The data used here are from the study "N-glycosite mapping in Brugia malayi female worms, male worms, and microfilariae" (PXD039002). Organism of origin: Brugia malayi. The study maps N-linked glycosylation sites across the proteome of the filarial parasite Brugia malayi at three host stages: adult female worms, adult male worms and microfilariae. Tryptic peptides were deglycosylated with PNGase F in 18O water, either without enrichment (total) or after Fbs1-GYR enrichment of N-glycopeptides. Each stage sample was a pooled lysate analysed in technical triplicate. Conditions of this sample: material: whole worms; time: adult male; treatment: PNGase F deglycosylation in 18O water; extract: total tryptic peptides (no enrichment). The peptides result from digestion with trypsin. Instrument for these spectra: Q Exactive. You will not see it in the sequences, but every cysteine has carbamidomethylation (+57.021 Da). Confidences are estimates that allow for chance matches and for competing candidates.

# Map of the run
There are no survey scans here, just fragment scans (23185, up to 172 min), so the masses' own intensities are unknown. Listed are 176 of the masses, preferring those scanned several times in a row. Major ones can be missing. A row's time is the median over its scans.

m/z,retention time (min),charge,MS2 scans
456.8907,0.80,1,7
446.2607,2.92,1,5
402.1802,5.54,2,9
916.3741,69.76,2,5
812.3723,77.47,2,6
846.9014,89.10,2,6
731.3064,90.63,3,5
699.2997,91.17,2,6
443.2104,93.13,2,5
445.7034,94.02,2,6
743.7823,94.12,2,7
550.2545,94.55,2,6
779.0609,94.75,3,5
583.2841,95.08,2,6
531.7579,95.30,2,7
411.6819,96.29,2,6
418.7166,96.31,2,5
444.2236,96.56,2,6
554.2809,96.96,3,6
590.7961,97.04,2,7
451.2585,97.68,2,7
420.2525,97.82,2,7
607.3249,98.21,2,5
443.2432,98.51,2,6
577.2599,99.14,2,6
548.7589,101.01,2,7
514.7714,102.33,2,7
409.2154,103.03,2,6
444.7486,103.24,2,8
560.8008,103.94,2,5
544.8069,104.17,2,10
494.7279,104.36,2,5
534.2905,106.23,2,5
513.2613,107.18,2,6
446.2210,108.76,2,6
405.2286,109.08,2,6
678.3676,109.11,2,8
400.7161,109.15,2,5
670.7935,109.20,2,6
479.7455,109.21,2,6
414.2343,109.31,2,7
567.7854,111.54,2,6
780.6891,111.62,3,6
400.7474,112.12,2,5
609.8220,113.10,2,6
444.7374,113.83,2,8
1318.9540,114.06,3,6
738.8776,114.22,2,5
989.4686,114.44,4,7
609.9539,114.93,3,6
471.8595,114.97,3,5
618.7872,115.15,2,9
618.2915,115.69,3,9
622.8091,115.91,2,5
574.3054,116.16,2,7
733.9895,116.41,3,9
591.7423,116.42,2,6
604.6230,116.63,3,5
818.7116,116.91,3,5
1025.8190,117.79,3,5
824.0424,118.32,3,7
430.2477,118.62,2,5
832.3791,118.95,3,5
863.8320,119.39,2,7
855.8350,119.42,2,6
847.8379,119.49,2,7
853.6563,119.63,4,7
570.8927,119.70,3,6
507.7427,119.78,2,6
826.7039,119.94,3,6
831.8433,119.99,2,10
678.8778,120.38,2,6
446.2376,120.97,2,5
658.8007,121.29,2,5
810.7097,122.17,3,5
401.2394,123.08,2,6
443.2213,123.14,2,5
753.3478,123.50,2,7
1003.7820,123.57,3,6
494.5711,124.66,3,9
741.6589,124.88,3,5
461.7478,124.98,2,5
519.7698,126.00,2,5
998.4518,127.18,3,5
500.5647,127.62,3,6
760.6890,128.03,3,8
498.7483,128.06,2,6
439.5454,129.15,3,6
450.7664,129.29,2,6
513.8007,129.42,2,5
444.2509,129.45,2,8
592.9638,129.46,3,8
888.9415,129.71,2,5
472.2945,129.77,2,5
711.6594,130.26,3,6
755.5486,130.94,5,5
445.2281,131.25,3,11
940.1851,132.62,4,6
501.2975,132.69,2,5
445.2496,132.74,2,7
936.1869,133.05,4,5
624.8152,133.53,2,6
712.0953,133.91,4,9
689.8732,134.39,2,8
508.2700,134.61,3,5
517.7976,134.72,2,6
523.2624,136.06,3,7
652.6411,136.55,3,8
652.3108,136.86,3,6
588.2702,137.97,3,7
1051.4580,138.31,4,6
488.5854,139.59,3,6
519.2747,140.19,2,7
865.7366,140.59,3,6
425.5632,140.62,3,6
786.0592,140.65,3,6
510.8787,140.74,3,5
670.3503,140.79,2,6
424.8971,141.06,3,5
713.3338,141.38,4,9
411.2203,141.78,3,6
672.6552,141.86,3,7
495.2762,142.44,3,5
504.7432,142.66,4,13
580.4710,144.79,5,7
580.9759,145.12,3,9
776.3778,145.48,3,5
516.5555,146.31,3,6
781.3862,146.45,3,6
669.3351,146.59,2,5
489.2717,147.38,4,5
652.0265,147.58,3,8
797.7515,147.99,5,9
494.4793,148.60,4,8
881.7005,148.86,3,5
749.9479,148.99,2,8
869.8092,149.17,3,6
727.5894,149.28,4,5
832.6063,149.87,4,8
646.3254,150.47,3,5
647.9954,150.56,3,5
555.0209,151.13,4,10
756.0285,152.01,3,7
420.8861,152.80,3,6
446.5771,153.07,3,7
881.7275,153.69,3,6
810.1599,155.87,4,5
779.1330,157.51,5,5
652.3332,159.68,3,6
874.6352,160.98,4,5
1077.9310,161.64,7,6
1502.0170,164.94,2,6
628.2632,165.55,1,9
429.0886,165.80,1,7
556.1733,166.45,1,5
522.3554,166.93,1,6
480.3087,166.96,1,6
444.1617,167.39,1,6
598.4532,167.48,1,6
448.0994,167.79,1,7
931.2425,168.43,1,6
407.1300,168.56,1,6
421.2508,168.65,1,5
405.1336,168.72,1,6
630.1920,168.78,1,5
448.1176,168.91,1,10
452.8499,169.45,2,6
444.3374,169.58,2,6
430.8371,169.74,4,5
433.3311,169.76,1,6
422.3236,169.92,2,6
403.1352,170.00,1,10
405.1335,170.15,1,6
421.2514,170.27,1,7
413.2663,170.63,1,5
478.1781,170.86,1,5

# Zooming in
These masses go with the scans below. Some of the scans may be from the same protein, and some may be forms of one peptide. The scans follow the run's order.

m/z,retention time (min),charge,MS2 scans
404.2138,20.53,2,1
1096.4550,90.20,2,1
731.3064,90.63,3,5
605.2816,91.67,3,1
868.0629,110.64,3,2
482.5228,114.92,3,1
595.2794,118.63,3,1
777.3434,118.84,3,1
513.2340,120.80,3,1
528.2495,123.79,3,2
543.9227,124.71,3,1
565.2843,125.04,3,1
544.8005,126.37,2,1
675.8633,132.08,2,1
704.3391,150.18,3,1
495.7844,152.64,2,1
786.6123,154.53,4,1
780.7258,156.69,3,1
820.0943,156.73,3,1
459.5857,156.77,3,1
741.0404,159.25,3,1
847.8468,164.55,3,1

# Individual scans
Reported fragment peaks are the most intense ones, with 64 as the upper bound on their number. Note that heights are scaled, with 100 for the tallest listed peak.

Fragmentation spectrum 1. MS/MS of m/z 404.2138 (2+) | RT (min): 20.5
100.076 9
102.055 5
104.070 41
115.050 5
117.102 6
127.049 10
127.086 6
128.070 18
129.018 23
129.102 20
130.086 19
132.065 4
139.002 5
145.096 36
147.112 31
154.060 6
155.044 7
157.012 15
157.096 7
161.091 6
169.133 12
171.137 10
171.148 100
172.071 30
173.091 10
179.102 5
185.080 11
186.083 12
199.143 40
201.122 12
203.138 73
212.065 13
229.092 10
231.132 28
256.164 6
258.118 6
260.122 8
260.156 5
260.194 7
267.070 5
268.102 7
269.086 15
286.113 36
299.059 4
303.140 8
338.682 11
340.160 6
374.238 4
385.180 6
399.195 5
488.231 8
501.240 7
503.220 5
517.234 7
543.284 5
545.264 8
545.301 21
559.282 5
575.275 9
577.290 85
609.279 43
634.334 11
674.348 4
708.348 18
Best candidate: not identified

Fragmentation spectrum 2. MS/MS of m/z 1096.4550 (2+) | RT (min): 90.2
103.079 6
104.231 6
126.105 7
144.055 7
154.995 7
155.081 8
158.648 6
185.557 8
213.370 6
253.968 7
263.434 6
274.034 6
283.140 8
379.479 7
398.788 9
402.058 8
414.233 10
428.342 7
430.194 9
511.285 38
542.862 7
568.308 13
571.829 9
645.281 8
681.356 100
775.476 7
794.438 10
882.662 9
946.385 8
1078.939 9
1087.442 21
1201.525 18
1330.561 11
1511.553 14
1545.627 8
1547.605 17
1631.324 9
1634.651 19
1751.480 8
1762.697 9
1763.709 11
Best candidate: ATQEGASGCESCCLP(ox)GPP(ox)GPK (medium)
Peak annotations: 414.233 is y4 | 511.285 is y5 | 568.308 is y6 | 681.356 is y7 | 794.438 is y8 | 1201.525 is y11 | 1330.561 is y12 | 1547.605 is y14 | 1634.651 is y15 | 1762.697 is y17 | 946.385 is y18(2+) | 430.194 is b4 | 645.281 is b7 | 1511.553 is b14 | 155.081 is b2-18 | 283.140 is b3-18 | 1087.442 is prec-18(2+) | 1763.709 is y17 isotope

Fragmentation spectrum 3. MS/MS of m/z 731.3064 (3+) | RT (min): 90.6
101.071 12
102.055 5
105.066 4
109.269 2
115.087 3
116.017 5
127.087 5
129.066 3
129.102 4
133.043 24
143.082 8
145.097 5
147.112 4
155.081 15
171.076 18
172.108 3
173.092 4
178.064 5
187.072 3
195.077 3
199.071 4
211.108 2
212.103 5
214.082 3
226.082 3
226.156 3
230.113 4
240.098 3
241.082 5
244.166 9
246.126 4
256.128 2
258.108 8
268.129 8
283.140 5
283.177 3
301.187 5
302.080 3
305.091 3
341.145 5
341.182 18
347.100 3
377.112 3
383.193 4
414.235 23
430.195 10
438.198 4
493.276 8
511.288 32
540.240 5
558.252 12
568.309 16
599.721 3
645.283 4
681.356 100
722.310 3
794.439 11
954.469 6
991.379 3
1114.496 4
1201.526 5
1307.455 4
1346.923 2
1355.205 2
Best candidate: ATQEGASGCESCCLP(ox)GPP(ox)GPK (fairly high)
Peak annotations: 147.112 is y1 | 244.166 is y2 | 301.187 is y3 | 414.235 is y4 | 511.288 is y5 | 568.309 is y6 | 681.356 is y7 | 341.182 is y7(2+) | 794.439 is y8 | 954.469 is y9 | 1114.496 is y10 | 1201.526 is y11 | 173.092 is b2 | 430.195 is b4 | 558.252 is b6 | 645.283 is b7 | 991.379 is b10 | 129.102 is y1-18 | 226.156 is y2-18 | 283.177 is y3-18 | 155.081 is b2-18 | 283.140 is b3-18 | 540.240 is b6-18 | 145.097 is a2 | 129.066 is int(GA) | 143.082 is int(P(ox)G-28) | 171.076 is int(P(ox)G) | 187.072 is int(EG) | 211.108 is int(PP(ox)) | 212.103 is int(TQ-18) | 230.113 is int(TQ) | 240.098 is int(QE-18) | 258.108 is int(QE) | 268.129 is int(P(ox)GP) | 305.091 is int(SGC) | 347.100 is int(GCE) | 377.112 is int(CES) | 438.198 is int(P(ox)GPP(ox)G) | 101.071 is imm. Q | 102.055 is imm. E | 133.043 is imm. C(cam)

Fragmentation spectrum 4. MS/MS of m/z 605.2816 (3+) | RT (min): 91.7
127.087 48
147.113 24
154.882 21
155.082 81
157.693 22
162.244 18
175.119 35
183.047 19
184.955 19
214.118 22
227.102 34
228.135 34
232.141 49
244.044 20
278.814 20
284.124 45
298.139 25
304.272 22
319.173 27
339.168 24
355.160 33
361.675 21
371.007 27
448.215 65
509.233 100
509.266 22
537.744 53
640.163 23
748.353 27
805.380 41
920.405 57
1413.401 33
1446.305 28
Best candidate: GPEAANVTGPN(deam)GSNVEGSR (high)
Peak annotations: 175.119 is y1 | 319.173 is y3 | 448.215 is y4 | 748.353 is y7 | 805.380 is y8 | 920.405 is y9 | 509.233 is y10(2+) | 537.744 is y11(2+) | 155.082 is b2 | 284.124 is b3 | 355.160 is b4 | 127.087 is a2 | 214.118 is int(NV) | 227.102 is int(PE) | 298.139 is int(PEA)

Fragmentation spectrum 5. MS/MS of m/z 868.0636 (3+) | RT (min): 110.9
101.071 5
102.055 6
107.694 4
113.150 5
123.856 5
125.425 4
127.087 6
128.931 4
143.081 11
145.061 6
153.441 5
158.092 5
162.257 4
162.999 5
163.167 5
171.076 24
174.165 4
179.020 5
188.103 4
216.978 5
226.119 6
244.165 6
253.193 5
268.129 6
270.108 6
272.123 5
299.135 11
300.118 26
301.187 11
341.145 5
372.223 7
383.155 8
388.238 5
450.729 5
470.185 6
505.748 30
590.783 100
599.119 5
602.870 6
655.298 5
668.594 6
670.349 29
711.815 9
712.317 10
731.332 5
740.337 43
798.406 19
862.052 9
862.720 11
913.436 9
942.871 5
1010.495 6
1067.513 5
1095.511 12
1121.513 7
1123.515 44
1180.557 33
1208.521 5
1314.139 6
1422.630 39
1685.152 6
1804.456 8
Best candidate: unidentified

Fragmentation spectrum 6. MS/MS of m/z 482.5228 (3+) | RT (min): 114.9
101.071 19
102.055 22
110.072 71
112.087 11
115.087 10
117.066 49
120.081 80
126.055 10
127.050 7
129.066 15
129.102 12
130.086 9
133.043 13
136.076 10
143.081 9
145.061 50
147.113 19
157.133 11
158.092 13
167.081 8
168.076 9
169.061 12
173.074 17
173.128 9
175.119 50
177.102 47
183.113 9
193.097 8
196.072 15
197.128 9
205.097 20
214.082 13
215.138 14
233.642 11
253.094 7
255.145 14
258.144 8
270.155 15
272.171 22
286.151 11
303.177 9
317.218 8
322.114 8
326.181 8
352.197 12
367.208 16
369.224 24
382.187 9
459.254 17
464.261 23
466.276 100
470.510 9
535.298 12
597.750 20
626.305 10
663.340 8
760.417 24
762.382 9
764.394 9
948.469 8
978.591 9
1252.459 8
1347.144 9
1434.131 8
Best candidate: no confident match

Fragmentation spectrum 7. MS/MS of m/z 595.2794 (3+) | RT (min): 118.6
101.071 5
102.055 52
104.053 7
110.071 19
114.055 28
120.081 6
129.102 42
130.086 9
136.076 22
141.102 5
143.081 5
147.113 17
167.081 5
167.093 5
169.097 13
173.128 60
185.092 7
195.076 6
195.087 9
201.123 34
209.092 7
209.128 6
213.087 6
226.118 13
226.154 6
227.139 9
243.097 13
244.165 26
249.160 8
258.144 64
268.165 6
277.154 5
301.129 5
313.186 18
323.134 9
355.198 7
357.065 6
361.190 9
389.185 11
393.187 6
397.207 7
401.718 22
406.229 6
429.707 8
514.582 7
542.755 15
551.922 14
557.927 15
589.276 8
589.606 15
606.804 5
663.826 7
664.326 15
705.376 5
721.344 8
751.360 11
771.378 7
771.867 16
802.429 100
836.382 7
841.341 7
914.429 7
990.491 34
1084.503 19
Best candidate: (ac)-AETNNKPEGHYEQPK (high)
Peak annotations: 147.113 is y1 | 244.165 is y2 | 664.326 is y5 | 429.707 is y7(2+) | 1084.503 is y9 | 542.755 is y9(2+) | 606.804 is y10(2+) | 663.826 is y11(2+) | 514.582 is y13(3+) | 114.055 is b1 | 243.097 is b2 | 129.102 is y1-18 | 130.086 is y1-17 | 226.154 is y2-18 | 227.139 is y2-17 | 355.198 is y3-17 | 589.276 is prec-18(3+) | 589.606 is prec-17(3+) | 101.071 is imm. Q | 102.055 is imm. E | 110.071 is imm. H | 136.076 is imm. Y

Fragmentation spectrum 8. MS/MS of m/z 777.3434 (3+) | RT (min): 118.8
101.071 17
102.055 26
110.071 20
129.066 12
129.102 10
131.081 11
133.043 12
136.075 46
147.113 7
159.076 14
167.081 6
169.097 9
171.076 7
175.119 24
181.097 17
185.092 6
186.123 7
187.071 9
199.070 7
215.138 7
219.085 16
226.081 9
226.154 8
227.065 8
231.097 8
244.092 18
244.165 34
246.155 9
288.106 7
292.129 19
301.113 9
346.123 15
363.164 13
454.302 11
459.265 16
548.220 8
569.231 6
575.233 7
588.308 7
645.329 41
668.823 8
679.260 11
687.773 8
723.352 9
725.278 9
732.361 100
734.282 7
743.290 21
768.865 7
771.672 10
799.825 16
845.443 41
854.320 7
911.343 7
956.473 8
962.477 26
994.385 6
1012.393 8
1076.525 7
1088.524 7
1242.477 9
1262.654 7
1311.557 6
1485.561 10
Best candidate: ASEGDHQEGTTEDQLSGENVAR (high)
Peak annotations: 175.119 is y1 | 246.155 is y2 | 459.265 is y4 | 588.308 is y5 | 645.329 is y6 | 732.361 is y7 | 845.443 is y8 | 1088.524 is y10 | 159.076 is b2 | 725.278 is b7 | 854.320 is b8 | 911.343 is b9 | 1012.393 is b10 | 1242.477 is b12 | 679.260 is b13(2+) | 1485.561 is b14 | 743.290 is b14(2+) | 799.825 is b15(2+) | 956.473 is y9-17 | 994.385 is b10-18 | 548.220 is b11-18(2+) | 734.282 is b14-18(2+) | 131.081 is a2 | 771.672 is prec-17(3+) | 187.071 is int(EG) | 231.097 is int(TE) | 244.092 is int(DQ) | 301.113 is int(GEN) | 346.123 is int(TED) | 101.071 is imm. Q | 102.055 is imm. E | 110.071 is imm. H

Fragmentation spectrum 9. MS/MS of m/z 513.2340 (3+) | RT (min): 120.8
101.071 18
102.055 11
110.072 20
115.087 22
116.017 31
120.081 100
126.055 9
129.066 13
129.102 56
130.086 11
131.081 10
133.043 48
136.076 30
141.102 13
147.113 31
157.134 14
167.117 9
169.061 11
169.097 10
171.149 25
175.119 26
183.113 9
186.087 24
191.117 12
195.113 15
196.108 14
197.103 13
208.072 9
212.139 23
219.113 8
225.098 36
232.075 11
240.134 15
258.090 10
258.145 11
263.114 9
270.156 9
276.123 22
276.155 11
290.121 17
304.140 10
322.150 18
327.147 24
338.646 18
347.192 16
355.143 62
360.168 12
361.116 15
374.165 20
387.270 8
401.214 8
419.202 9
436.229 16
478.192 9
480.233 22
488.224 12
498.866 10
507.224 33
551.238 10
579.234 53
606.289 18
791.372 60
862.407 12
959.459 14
Best candidate: SHPPCPAGQVCAEK (high)
Peak annotations: 147.113 is y1 | 276.155 is y2 | 347.192 is y3 | 507.224 is y4 | 606.289 is y5 | 791.372 is y7 | 862.407 is y8 | 959.459 is y9 | 480.233 is y9(2+) | 225.098 is b2 | 322.150 is b3 | 419.202 is b4 | 579.234 is b5 | 290.121 is b5(2+) | 338.646 is b6(2+) | 374.165 is b7(2+) | 129.102 is y1-18 | 130.086 is y1-17 | 258.145 is y2-18 | 551.238 is y10-18(2+) | 304.140 is b3-18 | 197.103 is a2 | 355.143 is int(PPC) | 361.116 is int(CAE) | 101.071 is imm. Q | 102.055 is imm. E | 110.072 is imm. H | 133.043 is imm. C(cam)

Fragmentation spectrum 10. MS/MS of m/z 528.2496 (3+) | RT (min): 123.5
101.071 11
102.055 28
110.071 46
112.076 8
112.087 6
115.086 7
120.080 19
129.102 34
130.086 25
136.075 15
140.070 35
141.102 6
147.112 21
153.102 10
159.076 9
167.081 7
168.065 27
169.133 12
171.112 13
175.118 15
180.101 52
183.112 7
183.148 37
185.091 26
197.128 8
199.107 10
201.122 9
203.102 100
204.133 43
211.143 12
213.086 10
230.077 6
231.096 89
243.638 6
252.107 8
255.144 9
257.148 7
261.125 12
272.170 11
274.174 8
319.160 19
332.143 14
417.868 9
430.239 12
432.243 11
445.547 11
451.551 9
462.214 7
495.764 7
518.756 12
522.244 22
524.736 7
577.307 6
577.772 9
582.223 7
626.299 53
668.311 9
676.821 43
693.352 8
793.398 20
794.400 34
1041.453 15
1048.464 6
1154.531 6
Best candidate: TETPLNDENHIDGK (high)
Peak annotations: 147.112 is y1 | 204.133 is y2 | 319.160 is y3 | 432.243 is y4 | 1041.453 is y9 | 1154.531 is y10 | 577.772 is y10(2+) | 626.299 is y11(2+) | 417.868 is y11(3+) | 676.821 is y12(2+) | 451.551 is y12(3+) | 231.096 is b2 | 332.143 is b3 | 129.102 is y1-18 | 130.086 is y1-17 | 668.311 is y12-17(2+) | 213.086 is b2-18 | 203.102 is a2 | 522.244 is prec-18(3+) | 171.112 is int(TP-28) | 183.148 is int(PL-28) | 199.107 is int(TP) | 211.143 is int(PL) | 230.077 is int(ND) | 252.107 is int(NH) | 102.055 is imm. E | 110.071 is imm. H

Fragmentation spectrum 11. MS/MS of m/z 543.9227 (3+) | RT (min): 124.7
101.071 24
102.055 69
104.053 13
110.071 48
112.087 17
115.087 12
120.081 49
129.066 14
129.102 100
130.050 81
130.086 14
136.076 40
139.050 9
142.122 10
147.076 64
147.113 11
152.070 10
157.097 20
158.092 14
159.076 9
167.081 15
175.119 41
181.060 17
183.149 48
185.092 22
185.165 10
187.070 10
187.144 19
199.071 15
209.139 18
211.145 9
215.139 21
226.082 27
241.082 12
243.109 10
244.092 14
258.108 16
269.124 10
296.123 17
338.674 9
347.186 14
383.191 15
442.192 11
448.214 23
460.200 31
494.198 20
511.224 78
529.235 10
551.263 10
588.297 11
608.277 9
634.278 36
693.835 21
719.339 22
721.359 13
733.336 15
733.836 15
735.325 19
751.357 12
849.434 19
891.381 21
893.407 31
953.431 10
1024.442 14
Best candidate: ENERPIGDMKPSEQ (high)
Peak annotations: 147.076 is y1 | 460.200 is y4 | 588.297 is y5 | 719.339 is y6 | 891.381 is y8 | 551.263 is y10(2+) | 693.835 is y12(2+) | 244.092 is b2 | 529.235 is b4 | 129.066 is y1-18 | 130.050 is y1-17 | 258.108 is y2-18 | 442.192 is y4-18 | 226.082 is b2-18 | 511.224 is b4-18 | 608.277 is b5-18 | 721.359 is b6-18 | 893.407 is b8-18 | 1024.442 is b9-18 | 733.336 is b13-18(2+) | 733.836 is b13-17(2+) | 102.055 is a1 | 157.097 is int(PS-28) | 167.081 is int(PS-18) | 183.149 is int(PI-28) | 185.092 is int(PS) | 211.145 is int(PI) | 383.191 is int(PIGD) | 101.071 is imm. Q | 104.053 is imm. M | 112.087 is imm. R-17

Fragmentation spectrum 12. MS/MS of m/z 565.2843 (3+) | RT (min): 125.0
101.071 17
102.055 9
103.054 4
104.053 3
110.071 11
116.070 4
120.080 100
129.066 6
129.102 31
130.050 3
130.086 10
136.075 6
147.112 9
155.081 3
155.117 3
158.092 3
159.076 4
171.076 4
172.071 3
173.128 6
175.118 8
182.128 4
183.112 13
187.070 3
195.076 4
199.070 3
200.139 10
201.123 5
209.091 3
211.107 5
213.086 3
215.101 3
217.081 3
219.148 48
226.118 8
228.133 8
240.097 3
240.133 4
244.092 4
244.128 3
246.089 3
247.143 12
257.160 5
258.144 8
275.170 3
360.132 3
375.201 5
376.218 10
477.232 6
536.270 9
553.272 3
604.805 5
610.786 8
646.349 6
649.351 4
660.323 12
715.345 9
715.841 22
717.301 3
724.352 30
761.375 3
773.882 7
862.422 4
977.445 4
Best candidate: FVQVDKDTDGNVTQK (high)
Peak annotations: 147.112 is y1 | 275.170 is y2 | 376.218 is y3 | 646.349 is y6 | 761.375 is y7 | 862.422 is y8 | 977.445 is y9 | 553.272 is y10(2+) | 610.786 is y11(2+) | 660.323 is y12(2+) | 724.352 is y13(2+) | 773.882 is y14(2+) | 247.143 is b2 | 375.201 is b3 | 129.102 is y1-18 | 130.086 is y1-17 | 257.160 is y2-18 | 258.144 is y2-17 | 715.345 is y13-18(2+) | 715.841 is y13-17(2+) | 219.148 is a2 | 172.071 is int(GN) | 173.128 is int(VT-28) | 183.112 is int(VT-18) | 199.070 is int(DT-18) | 200.139 is int(VQ-28) | 201.123 is int(VT) | 215.101 is int(VD) | 217.081 is int(DT) | 228.133 is int(VQ) | 244.128 is int(DK) | 101.071 is imm. Q | 120.080 is imm. F

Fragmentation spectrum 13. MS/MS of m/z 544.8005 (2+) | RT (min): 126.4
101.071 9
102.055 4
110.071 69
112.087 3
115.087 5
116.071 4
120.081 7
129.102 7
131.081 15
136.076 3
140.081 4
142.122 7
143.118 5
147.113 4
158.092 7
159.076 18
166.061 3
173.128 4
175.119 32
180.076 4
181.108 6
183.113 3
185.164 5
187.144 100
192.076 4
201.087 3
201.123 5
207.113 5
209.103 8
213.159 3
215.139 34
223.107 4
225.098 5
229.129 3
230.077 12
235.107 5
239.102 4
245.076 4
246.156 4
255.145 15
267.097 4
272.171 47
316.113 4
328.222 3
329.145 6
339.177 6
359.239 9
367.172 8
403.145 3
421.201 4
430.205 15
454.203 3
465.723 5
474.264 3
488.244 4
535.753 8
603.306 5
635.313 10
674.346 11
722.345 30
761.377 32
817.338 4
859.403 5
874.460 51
Best candidate: TILSAEDIAR (high)
Peak annotations: 175.119 is y1 | 246.156 is y2 | 359.239 is y3 | 474.264 is y4 | 603.306 is y5 | 674.346 is y6 | 761.377 is y7 | 874.460 is y8 | 215.139 is b2 | 328.222 is b3 | 158.092 is y1-17 | 229.129 is y2-17 | 187.144 is a2 | 173.128 is int(LS-28) | 183.113 is int(LS-18) | 201.087 is int(AE) | 201.123 is int(LS) | 245.076 is int(ED) | 316.113 is int(AED) | 403.145 is int(SAED) | 102.055 is imm. E | 112.087 is imm. R-17
Likely co-fragmented peptide: SAAHSFSEPR, 2+, precursor 544.76. Ions: 159.076 is b2 | 272.171 is y2 | 367.172 is b4 | 454.203 is b5 | 488.244 is y4 | 635.313 is y5 | 722.345 is y6 | 859.403 is y7

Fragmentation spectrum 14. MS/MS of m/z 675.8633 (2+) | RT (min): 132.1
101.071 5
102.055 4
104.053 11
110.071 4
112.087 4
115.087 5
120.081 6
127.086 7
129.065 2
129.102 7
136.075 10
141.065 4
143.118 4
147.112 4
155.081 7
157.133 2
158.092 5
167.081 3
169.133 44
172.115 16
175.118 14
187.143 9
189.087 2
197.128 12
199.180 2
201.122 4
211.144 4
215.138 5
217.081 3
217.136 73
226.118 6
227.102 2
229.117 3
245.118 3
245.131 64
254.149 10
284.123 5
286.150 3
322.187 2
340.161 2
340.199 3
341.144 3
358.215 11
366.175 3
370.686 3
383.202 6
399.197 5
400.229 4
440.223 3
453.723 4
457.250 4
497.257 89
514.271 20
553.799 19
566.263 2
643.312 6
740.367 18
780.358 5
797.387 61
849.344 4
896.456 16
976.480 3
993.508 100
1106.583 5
Best candidate: MLIPVGPEGGPQR (high)
Peak annotations: 175.118 is y1 | 400.229 is y3 | 457.250 is y4 | 514.271 is y5 | 643.312 is y6 | 740.367 is y7 | 370.686 is y7(2+) | 797.387 is y8 | 399.197 is y8(2+) | 896.456 is y9 | 993.508 is y10 | 497.257 is y10(2+) | 1106.583 is y11 | 553.799 is y11(2+) | 245.131 is b2 | 358.215 is b3 | 158.092 is y1-17 | 286.150 is y2-17 | 383.202 is y3-17 | 440.223 is y4-17 | 780.358 is y8-17 | 976.480 is y10-17 | 217.136 is a2 | 127.086 is int(GP-28) | 155.081 is int(GP) | 169.133 is int(PV-28) | 197.128 is int(PV) | 211.144 is int(IP) | 226.118 is int(PQ) | 227.102 is int(PE) | 254.149 is int(PVG) | 284.123 is int(GPE) | 340.161 is int(GGPQ) | 341.144 is int(GPEG) | 101.071 is imm. Q | 102.055 is imm. E | 104.053 is imm. M | 112.087 is imm. R-17

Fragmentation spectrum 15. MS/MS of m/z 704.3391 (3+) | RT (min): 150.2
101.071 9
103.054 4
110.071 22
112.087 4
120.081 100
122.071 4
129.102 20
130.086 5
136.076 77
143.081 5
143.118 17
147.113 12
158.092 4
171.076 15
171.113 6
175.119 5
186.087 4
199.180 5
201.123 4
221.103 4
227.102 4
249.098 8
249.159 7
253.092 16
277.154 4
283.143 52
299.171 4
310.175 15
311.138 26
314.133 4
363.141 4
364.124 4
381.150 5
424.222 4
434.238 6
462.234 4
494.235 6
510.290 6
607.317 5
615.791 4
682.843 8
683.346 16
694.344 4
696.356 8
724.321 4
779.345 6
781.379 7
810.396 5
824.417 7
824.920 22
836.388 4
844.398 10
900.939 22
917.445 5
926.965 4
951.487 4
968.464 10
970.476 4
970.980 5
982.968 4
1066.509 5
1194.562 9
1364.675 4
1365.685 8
Best candidate: FYILQHDPESANADSIYK (high)
Peak annotations: 147.113 is y1 | 310.175 is y2 | 510.290 is y4 | 696.356 is y6 | 810.396 is y7 | 968.464 is y9 | 1194.562 is y11 | 844.398 is y15(2+) | 900.939 is y16(2+) | 311.138 is b2 | 424.222 is b3 | 917.445 is b7 | 615.791 is b10(2+) | 129.102 is y1-18 | 130.086 is y1-17 | 779.345 is y14-17(2+) | 283.143 is a2 | 158.092 is int(AN-28) | 186.087 is int(AN) | 201.123 is int(SI) | 227.102 is int(PE) | 249.159 is int(YI-28) | 253.092 is int(HD) | 277.154 is int(YI) | 314.133 is int(PES) | 381.150 is int(QHD) | 494.235 is int(LQHD) | 101.071 is imm. Q | 110.071 is imm. H | 120.081 is imm. F | 136.076 is imm. Y

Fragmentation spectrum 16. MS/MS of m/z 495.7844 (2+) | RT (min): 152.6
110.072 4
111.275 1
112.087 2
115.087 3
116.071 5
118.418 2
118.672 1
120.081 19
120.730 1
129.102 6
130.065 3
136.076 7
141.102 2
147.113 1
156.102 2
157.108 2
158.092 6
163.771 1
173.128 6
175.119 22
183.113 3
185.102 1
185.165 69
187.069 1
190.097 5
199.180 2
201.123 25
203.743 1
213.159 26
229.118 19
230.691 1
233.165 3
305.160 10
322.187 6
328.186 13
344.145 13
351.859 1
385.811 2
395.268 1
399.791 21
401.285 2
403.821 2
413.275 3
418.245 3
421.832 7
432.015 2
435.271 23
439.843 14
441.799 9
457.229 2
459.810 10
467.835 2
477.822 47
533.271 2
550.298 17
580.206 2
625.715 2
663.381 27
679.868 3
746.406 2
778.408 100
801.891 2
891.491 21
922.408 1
Best candidate: VLDIDLFR (fairly high)
Peak annotations: 175.119 is y1 | 322.187 is y2 | 435.271 is y3 | 550.298 is y4 | 663.381 is y5 | 778.408 is y6 | 891.491 is y7 | 213.159 is b2 | 328.186 is b3 | 157.108 is y1-18 | 158.092 is y1-17 | 305.160 is y2-17 | 418.245 is y3-17 | 533.271 is y4-17 | 185.165 is a2 | 201.123 is int(LD-28) | 229.118 is int(LD) | 344.145 is int(DID) | 457.229 is int(LDID) | 112.087 is imm. R-17 | 120.081 is imm. F

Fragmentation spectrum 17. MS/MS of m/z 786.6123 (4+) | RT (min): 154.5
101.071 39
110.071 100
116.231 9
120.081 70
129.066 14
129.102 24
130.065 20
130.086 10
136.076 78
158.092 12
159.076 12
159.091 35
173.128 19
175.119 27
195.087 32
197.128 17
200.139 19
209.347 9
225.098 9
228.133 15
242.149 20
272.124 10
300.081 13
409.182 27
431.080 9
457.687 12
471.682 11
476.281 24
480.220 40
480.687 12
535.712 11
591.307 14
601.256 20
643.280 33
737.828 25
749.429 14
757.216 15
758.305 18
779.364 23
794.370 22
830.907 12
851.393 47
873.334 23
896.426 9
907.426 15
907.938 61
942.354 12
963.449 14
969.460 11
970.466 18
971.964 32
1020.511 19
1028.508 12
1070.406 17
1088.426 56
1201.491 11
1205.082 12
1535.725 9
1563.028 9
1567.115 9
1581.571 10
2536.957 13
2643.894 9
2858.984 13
Best candidate: HGVDAYDDSQLQLNLDDSHLQGMDTLSR (high)
Peak annotations: 175.119 is y1 | 476.281 is y4 | 591.307 is y5 | 779.364 is y7 | 907.426 is y8 | 1020.511 is y9 | 737.828 is y13(2+) | 794.370 is y14(2+) | 851.393 is y15(2+) | 907.938 is y16(2+) | 971.964 is y17(2+) | 1028.508 is y18(2+) | 195.087 is b2 | 409.182 is b4 | 480.220 is b5 | 643.280 is b6 | 758.305 is b7 | 873.334 is b8 | 480.687 is b9(2+) | 1088.426 is b10 | 601.256 is b11(2+) | 158.092 is y1-17 | 963.449 is y17-17(2+) | 942.354 is b9-18 | 471.682 is b9-18(2+) | 1070.406 is b10-18 | 535.712 is b10-18(2+) | 200.139 is int(LN-28) | 225.098 is int(SH) | 228.133 is int(LN) | 242.149 is int(QL) | 272.124 is int(GVD) | 101.071 is imm. Q | 110.071 is imm. H | 136.076 is imm. Y

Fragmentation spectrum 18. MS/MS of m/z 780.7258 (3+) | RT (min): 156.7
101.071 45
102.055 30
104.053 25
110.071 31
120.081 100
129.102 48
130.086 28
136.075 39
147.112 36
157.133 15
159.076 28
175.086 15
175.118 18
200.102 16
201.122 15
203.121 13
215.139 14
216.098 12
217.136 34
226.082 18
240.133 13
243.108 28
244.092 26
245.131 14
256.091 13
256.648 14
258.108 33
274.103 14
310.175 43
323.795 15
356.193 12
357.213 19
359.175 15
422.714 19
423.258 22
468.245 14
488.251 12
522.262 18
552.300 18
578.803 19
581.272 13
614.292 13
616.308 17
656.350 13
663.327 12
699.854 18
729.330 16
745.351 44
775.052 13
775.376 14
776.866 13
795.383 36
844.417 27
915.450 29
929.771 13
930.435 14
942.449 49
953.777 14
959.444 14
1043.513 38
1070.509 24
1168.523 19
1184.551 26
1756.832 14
Best candidate: KEVMQEVAQLNQFDQELYK (high)
Peak annotations: 147.112 is y1 | 310.175 is y2 | 423.258 is y3 | 552.300 is y4 | 795.383 is y6 | 942.449 is y7 | 1070.509 is y8 | 1184.551 is y9 | 357.213 is b3 | 488.251 is b4 | 616.308 is b5 | 745.351 is b6 | 844.417 is b7 | 422.714 is b7(2+) | 915.450 is b8 | 1043.513 is b9 | 522.262 is b9(2+) | 578.803 is b10(2+) | 699.854 is b12(2+) | 959.444 is b16(2+) | 129.102 is y1-18 | 130.086 is y1-17 | 663.327 is y5-17 | 240.133 is b2-18 | 775.052 is prec-17(3+) | 200.102 is int(AQ) | 216.098 is int(DQ-28) | 243.108 is int(NQ) | 244.092 is int(DQ) | 258.108 is int(QE) | 356.193 is int(QLN) | 359.175 is int(VMQ) | 101.071 is imm. Q | 102.055 is imm. E | 104.053 is imm. M | 120.081 is imm. F | 136.075 is imm. Y

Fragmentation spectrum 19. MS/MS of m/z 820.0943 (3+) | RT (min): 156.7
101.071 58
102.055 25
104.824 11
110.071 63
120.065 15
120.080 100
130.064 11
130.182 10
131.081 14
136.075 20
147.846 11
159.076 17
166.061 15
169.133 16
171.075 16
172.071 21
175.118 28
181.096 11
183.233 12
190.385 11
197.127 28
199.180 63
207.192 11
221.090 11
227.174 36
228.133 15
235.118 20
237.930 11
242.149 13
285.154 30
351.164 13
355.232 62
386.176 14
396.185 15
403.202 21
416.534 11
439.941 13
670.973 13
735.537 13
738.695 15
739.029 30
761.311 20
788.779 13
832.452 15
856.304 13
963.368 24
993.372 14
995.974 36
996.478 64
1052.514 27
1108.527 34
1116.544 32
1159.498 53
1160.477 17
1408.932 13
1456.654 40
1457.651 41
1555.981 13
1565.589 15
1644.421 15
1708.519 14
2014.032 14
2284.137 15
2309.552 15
Best candidate: LIQIGNIIHPTVPVSDNEDNNR (fairly high)
Peak annotations: 175.118 is y1 | 403.202 is y3 | 761.311 is y6 | 963.368 is y8 | 1159.498 is y10 | 1456.654 is y13 | 995.974 is y18(2+) | 1052.514 is y19(2+) | 1116.544 is y20(2+) | 227.174 is b2 | 355.232 is b3 | 2284.137 is b21 | 386.176 is y3-17 | 199.180 is a2 | 285.154 is int(IGN) | 101.071 is imm. Q | 102.055 is imm. E | 110.071 is imm. H | 996.478 is y18(2+) isotope | 1457.651 is y13 isotope

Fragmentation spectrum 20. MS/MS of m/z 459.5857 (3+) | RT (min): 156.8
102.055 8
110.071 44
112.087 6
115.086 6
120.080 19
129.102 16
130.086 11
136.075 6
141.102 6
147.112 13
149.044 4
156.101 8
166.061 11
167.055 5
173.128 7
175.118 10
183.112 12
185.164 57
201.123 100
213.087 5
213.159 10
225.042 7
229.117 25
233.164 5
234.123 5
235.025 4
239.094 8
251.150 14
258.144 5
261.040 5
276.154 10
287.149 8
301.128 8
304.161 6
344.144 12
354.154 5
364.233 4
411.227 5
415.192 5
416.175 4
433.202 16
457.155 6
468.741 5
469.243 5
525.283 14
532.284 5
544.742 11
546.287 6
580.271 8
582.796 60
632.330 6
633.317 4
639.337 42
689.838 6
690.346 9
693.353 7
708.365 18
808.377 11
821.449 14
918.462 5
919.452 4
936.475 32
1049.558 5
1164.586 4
Compared with scan 16, the neutral mass is about 386.18 Da heavier. Shared peaks include scan 16's b2. Shifted by that mass: scan 16's y2 to 708.365 (y5 here), y3 to 821.449 (y6 here), y4 to 936.475 (y7 here), y5 to 1049.558 (y8 here), y6 to 1164.586 (y9 here).
Best candidate: VLDIDLFREEK (high)
Peak annotations: 147.112 is y1 | 276.154 is y2 | 708.365 is y5 | 821.449 is y6 | 411.227 is y6(2+) | 936.475 is y7 | 468.741 is y7(2+) | 1049.558 is y8 | 525.283 is y8(2+) | 1164.586 is y9 | 582.796 is y9(2+) | 639.337 is y10(2+) | 213.159 is b2 | 129.102 is y1-18 | 130.086 is y1-17 | 258.144 is y2-18 | 918.462 is y7-18 | 919.452 is y7-17 | 185.164 is a2 | 201.123 is int(LD-28) | 229.117 is int(LD) | 344.144 is int(DID) | 415.192 is int(REE) | 532.284 is int(DLFR) | 102.055 is imm. E | 112.087 is imm. R-17 | 120.080 is imm. F | 469.243 is y7(2+) isotope

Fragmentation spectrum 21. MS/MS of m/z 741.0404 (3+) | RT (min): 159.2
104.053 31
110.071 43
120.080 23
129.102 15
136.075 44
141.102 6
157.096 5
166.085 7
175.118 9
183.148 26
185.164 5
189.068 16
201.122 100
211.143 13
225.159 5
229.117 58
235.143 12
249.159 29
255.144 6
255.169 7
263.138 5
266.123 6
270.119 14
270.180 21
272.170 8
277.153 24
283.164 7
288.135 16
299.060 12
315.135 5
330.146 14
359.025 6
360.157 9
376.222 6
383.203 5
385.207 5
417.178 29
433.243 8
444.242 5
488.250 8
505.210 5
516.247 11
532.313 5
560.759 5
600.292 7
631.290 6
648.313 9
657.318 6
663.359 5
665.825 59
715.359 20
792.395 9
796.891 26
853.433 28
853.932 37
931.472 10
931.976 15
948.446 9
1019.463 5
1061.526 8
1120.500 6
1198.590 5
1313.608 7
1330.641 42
Best candidate: DLMGVIYVPLTDQQHQLHN (high)
Peak annotations: 270.119 is y2 | 383.203 is y3 | 648.313 is y5 | 1019.463 is y8 | 1120.500 is y9 | 560.759 is y9(2+) | 1330.641 is y11 | 665.825 is y11(2+) | 715.359 is y12(2+) | 796.891 is y13(2+) | 853.433 is y14(2+) | 931.472 is y16(2+) | 229.117 is b2 | 360.157 is b3 | 417.178 is b4 | 516.247 is b5 | 792.395 is b7 | 631.290 is y5-17 | 1313.608 is y11-17 | 657.318 is y11-17(2+) | 201.122 is a2 | 488.250 is a5 | 129.102 is int(GV-28) | 157.096 is int(GV) | 183.148 is int(PL-28) | 189.068 is int(MG) | 211.143 is int(PL) | 235.143 is int(YV-28) | 249.159 is int(IY-28) | 263.138 is int(YV) | 266.123 is int(QH) | 270.180 is int(GVI) | 277.153 is int(IY) | 288.135 is int(MGV) | 376.222 is int(VIY) | 433.243 is int(GVIY) | 104.053 is imm. M | 110.071 is imm. H | 136.075 is imm. Y | 853.932 is y14(2+) isotope | 931.976 is y16(2+) isotope

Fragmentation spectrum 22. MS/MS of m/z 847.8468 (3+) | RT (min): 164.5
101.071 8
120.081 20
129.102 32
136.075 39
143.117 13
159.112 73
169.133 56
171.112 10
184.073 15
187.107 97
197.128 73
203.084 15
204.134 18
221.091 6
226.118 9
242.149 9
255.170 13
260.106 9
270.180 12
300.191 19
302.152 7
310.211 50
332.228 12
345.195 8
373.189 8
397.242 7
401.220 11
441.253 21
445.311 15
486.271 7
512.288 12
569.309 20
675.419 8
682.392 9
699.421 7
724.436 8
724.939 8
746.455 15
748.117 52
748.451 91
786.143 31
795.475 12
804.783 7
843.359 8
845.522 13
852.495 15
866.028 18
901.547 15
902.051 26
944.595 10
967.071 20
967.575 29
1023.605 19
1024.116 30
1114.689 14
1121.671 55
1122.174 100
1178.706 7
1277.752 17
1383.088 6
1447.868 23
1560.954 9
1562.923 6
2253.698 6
Best candidate: SVIPVIMAGIIGIYGLVVAMVLKGK (high)
Peak annotations: 204.134 is y2 | 332.228 is y3 | 445.311 is y4 | 675.419 is y6 | 746.455 is y7 | 845.522 is y8 | 944.595 is y9 | 1114.689 is y11 | 1277.752 is y12 | 1447.868 is y14 | 724.436 is y14(2+) | 1560.954 is y15 | 866.028 is y17(2+) | 901.547 is y18(2+) | 967.071 is y19(2+) | 1023.605 is y20(2+) | 1121.671 is y22(2+) | 748.117 is y22(3+) | 187.107 is b2 | 300.191 is b3 | 397.242 is b4 | 129.102 is y1-18 | 159.112 is a2 | 242.149 is int(AGI) | 260.106 is int(MAG) | 270.180 is int(GLV) | 302.152 is int(VAM) | 310.211 is int(VIP) | 373.189 is int(IMAG) | 401.220 is int(VVAM) | 441.253 is int(PVIM) | 512.288 is int(PVIMA) | 569.309 is int(PVIMAG) | 136.075 is imm. Y | 724.939 is y14(2+) isotope | 748.451 is y22(3+) isotope | 902.051 is y18(2+) isotope | 967.575 is y19(2+) isotope | 1122.174 is y22(2+) isotope

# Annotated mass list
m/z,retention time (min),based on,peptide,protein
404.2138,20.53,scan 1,unknown,-
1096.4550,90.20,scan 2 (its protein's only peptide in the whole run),ATQEGASGCESCCLP(ox)GPP(ox)GPK (uncertain),"bma-col-110.3, if the peptide is right (rests on one peptide)"
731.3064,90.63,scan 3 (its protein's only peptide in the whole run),ATQEGASGCESCCLP(ox)GPP(ox)GPK,bma-col-110.3 (rests on one peptide)
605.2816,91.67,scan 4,GPEAANVTGPN(deam)GSNVEGSR,Bma-cey-1
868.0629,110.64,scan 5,unknown,-
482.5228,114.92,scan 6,unknown,-
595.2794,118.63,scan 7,(ac)-AETNNKPEGHYEQPK,Bma-cey-1
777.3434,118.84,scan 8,ASEGDHQEGTTEDQLSGENVAR,Bma-cey-1
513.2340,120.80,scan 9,SHPPCPAGQVCAEK,Bm4582 (A0A0K0JFB2)
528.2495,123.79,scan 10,TETPLNDENHIDGK,Bma-cey-1
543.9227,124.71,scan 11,ENERPIGDMKPSEQ,Bma-cey-1
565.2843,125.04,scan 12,FVQVDKDTDGNVTQK,bma-pcm-1.3
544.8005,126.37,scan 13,TILSAEDIAR,Bm4582 (A0A0K0JFB2)
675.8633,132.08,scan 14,MLIPVGPEGGPQR,bma-pcm-1.3
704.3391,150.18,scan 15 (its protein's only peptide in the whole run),FYILQHDPESANADSIYK,Bma-glod-4 (rests on one peptide)
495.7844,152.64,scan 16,VLDIDLFR,bma-sars-1
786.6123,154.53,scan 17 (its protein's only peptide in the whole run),HGVDAYDDSQLQLNLDDSHLQGMDTLSR,bma-nhx-5 (rests on one peptide)
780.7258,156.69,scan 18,KEVMQEVAQLNQFDQELYK,bma-sars-1
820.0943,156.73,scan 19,LIQIGNIIHPTVPVSDNEDNNR,bma-sars-1
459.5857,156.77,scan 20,VLDIDLFREEK,bma-sars-1
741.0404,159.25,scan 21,DLMGVIYVPLTDQQHQLHN,bma-pcm-1.3
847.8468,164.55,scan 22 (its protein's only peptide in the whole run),SVIPVIMAGIIGIYGLVVAMVLKGK,V-type proton ATPase proteolipid subunit (A0A0K0JN52) (rests on one peptide)

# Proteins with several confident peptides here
- Scans 4, 7, 8, 10 and 11: 5 peptides of BMA-CEY-1 (Bma-cey-1, A0A1I9GE21). These scans cover residues 23-51, 118-136, 216-237 and 277-290 of its 290 residues.
- Scans 9 and 13: 2 peptides of Bm4582 (Bm4582, A0A0K0JFB2). These scans cover residues 61-74 and 117-126 of its 132 residues.
- Scans 12, 14 and 21: 3 peptides of Protein-L-isoaspartate O-methyltransferase (bma-pcm-1.3, A0A0H5S6Z9). These scans cover residues 195-241 of its 241 residues.
- Scans 16, 18, 19 and 20: 4 peptides of serine--tRNA ligase (bma-sars-1, A0A0K0J7L3). These scans cover residues 2-12, 133-154 and 231-249 of its 484 residues.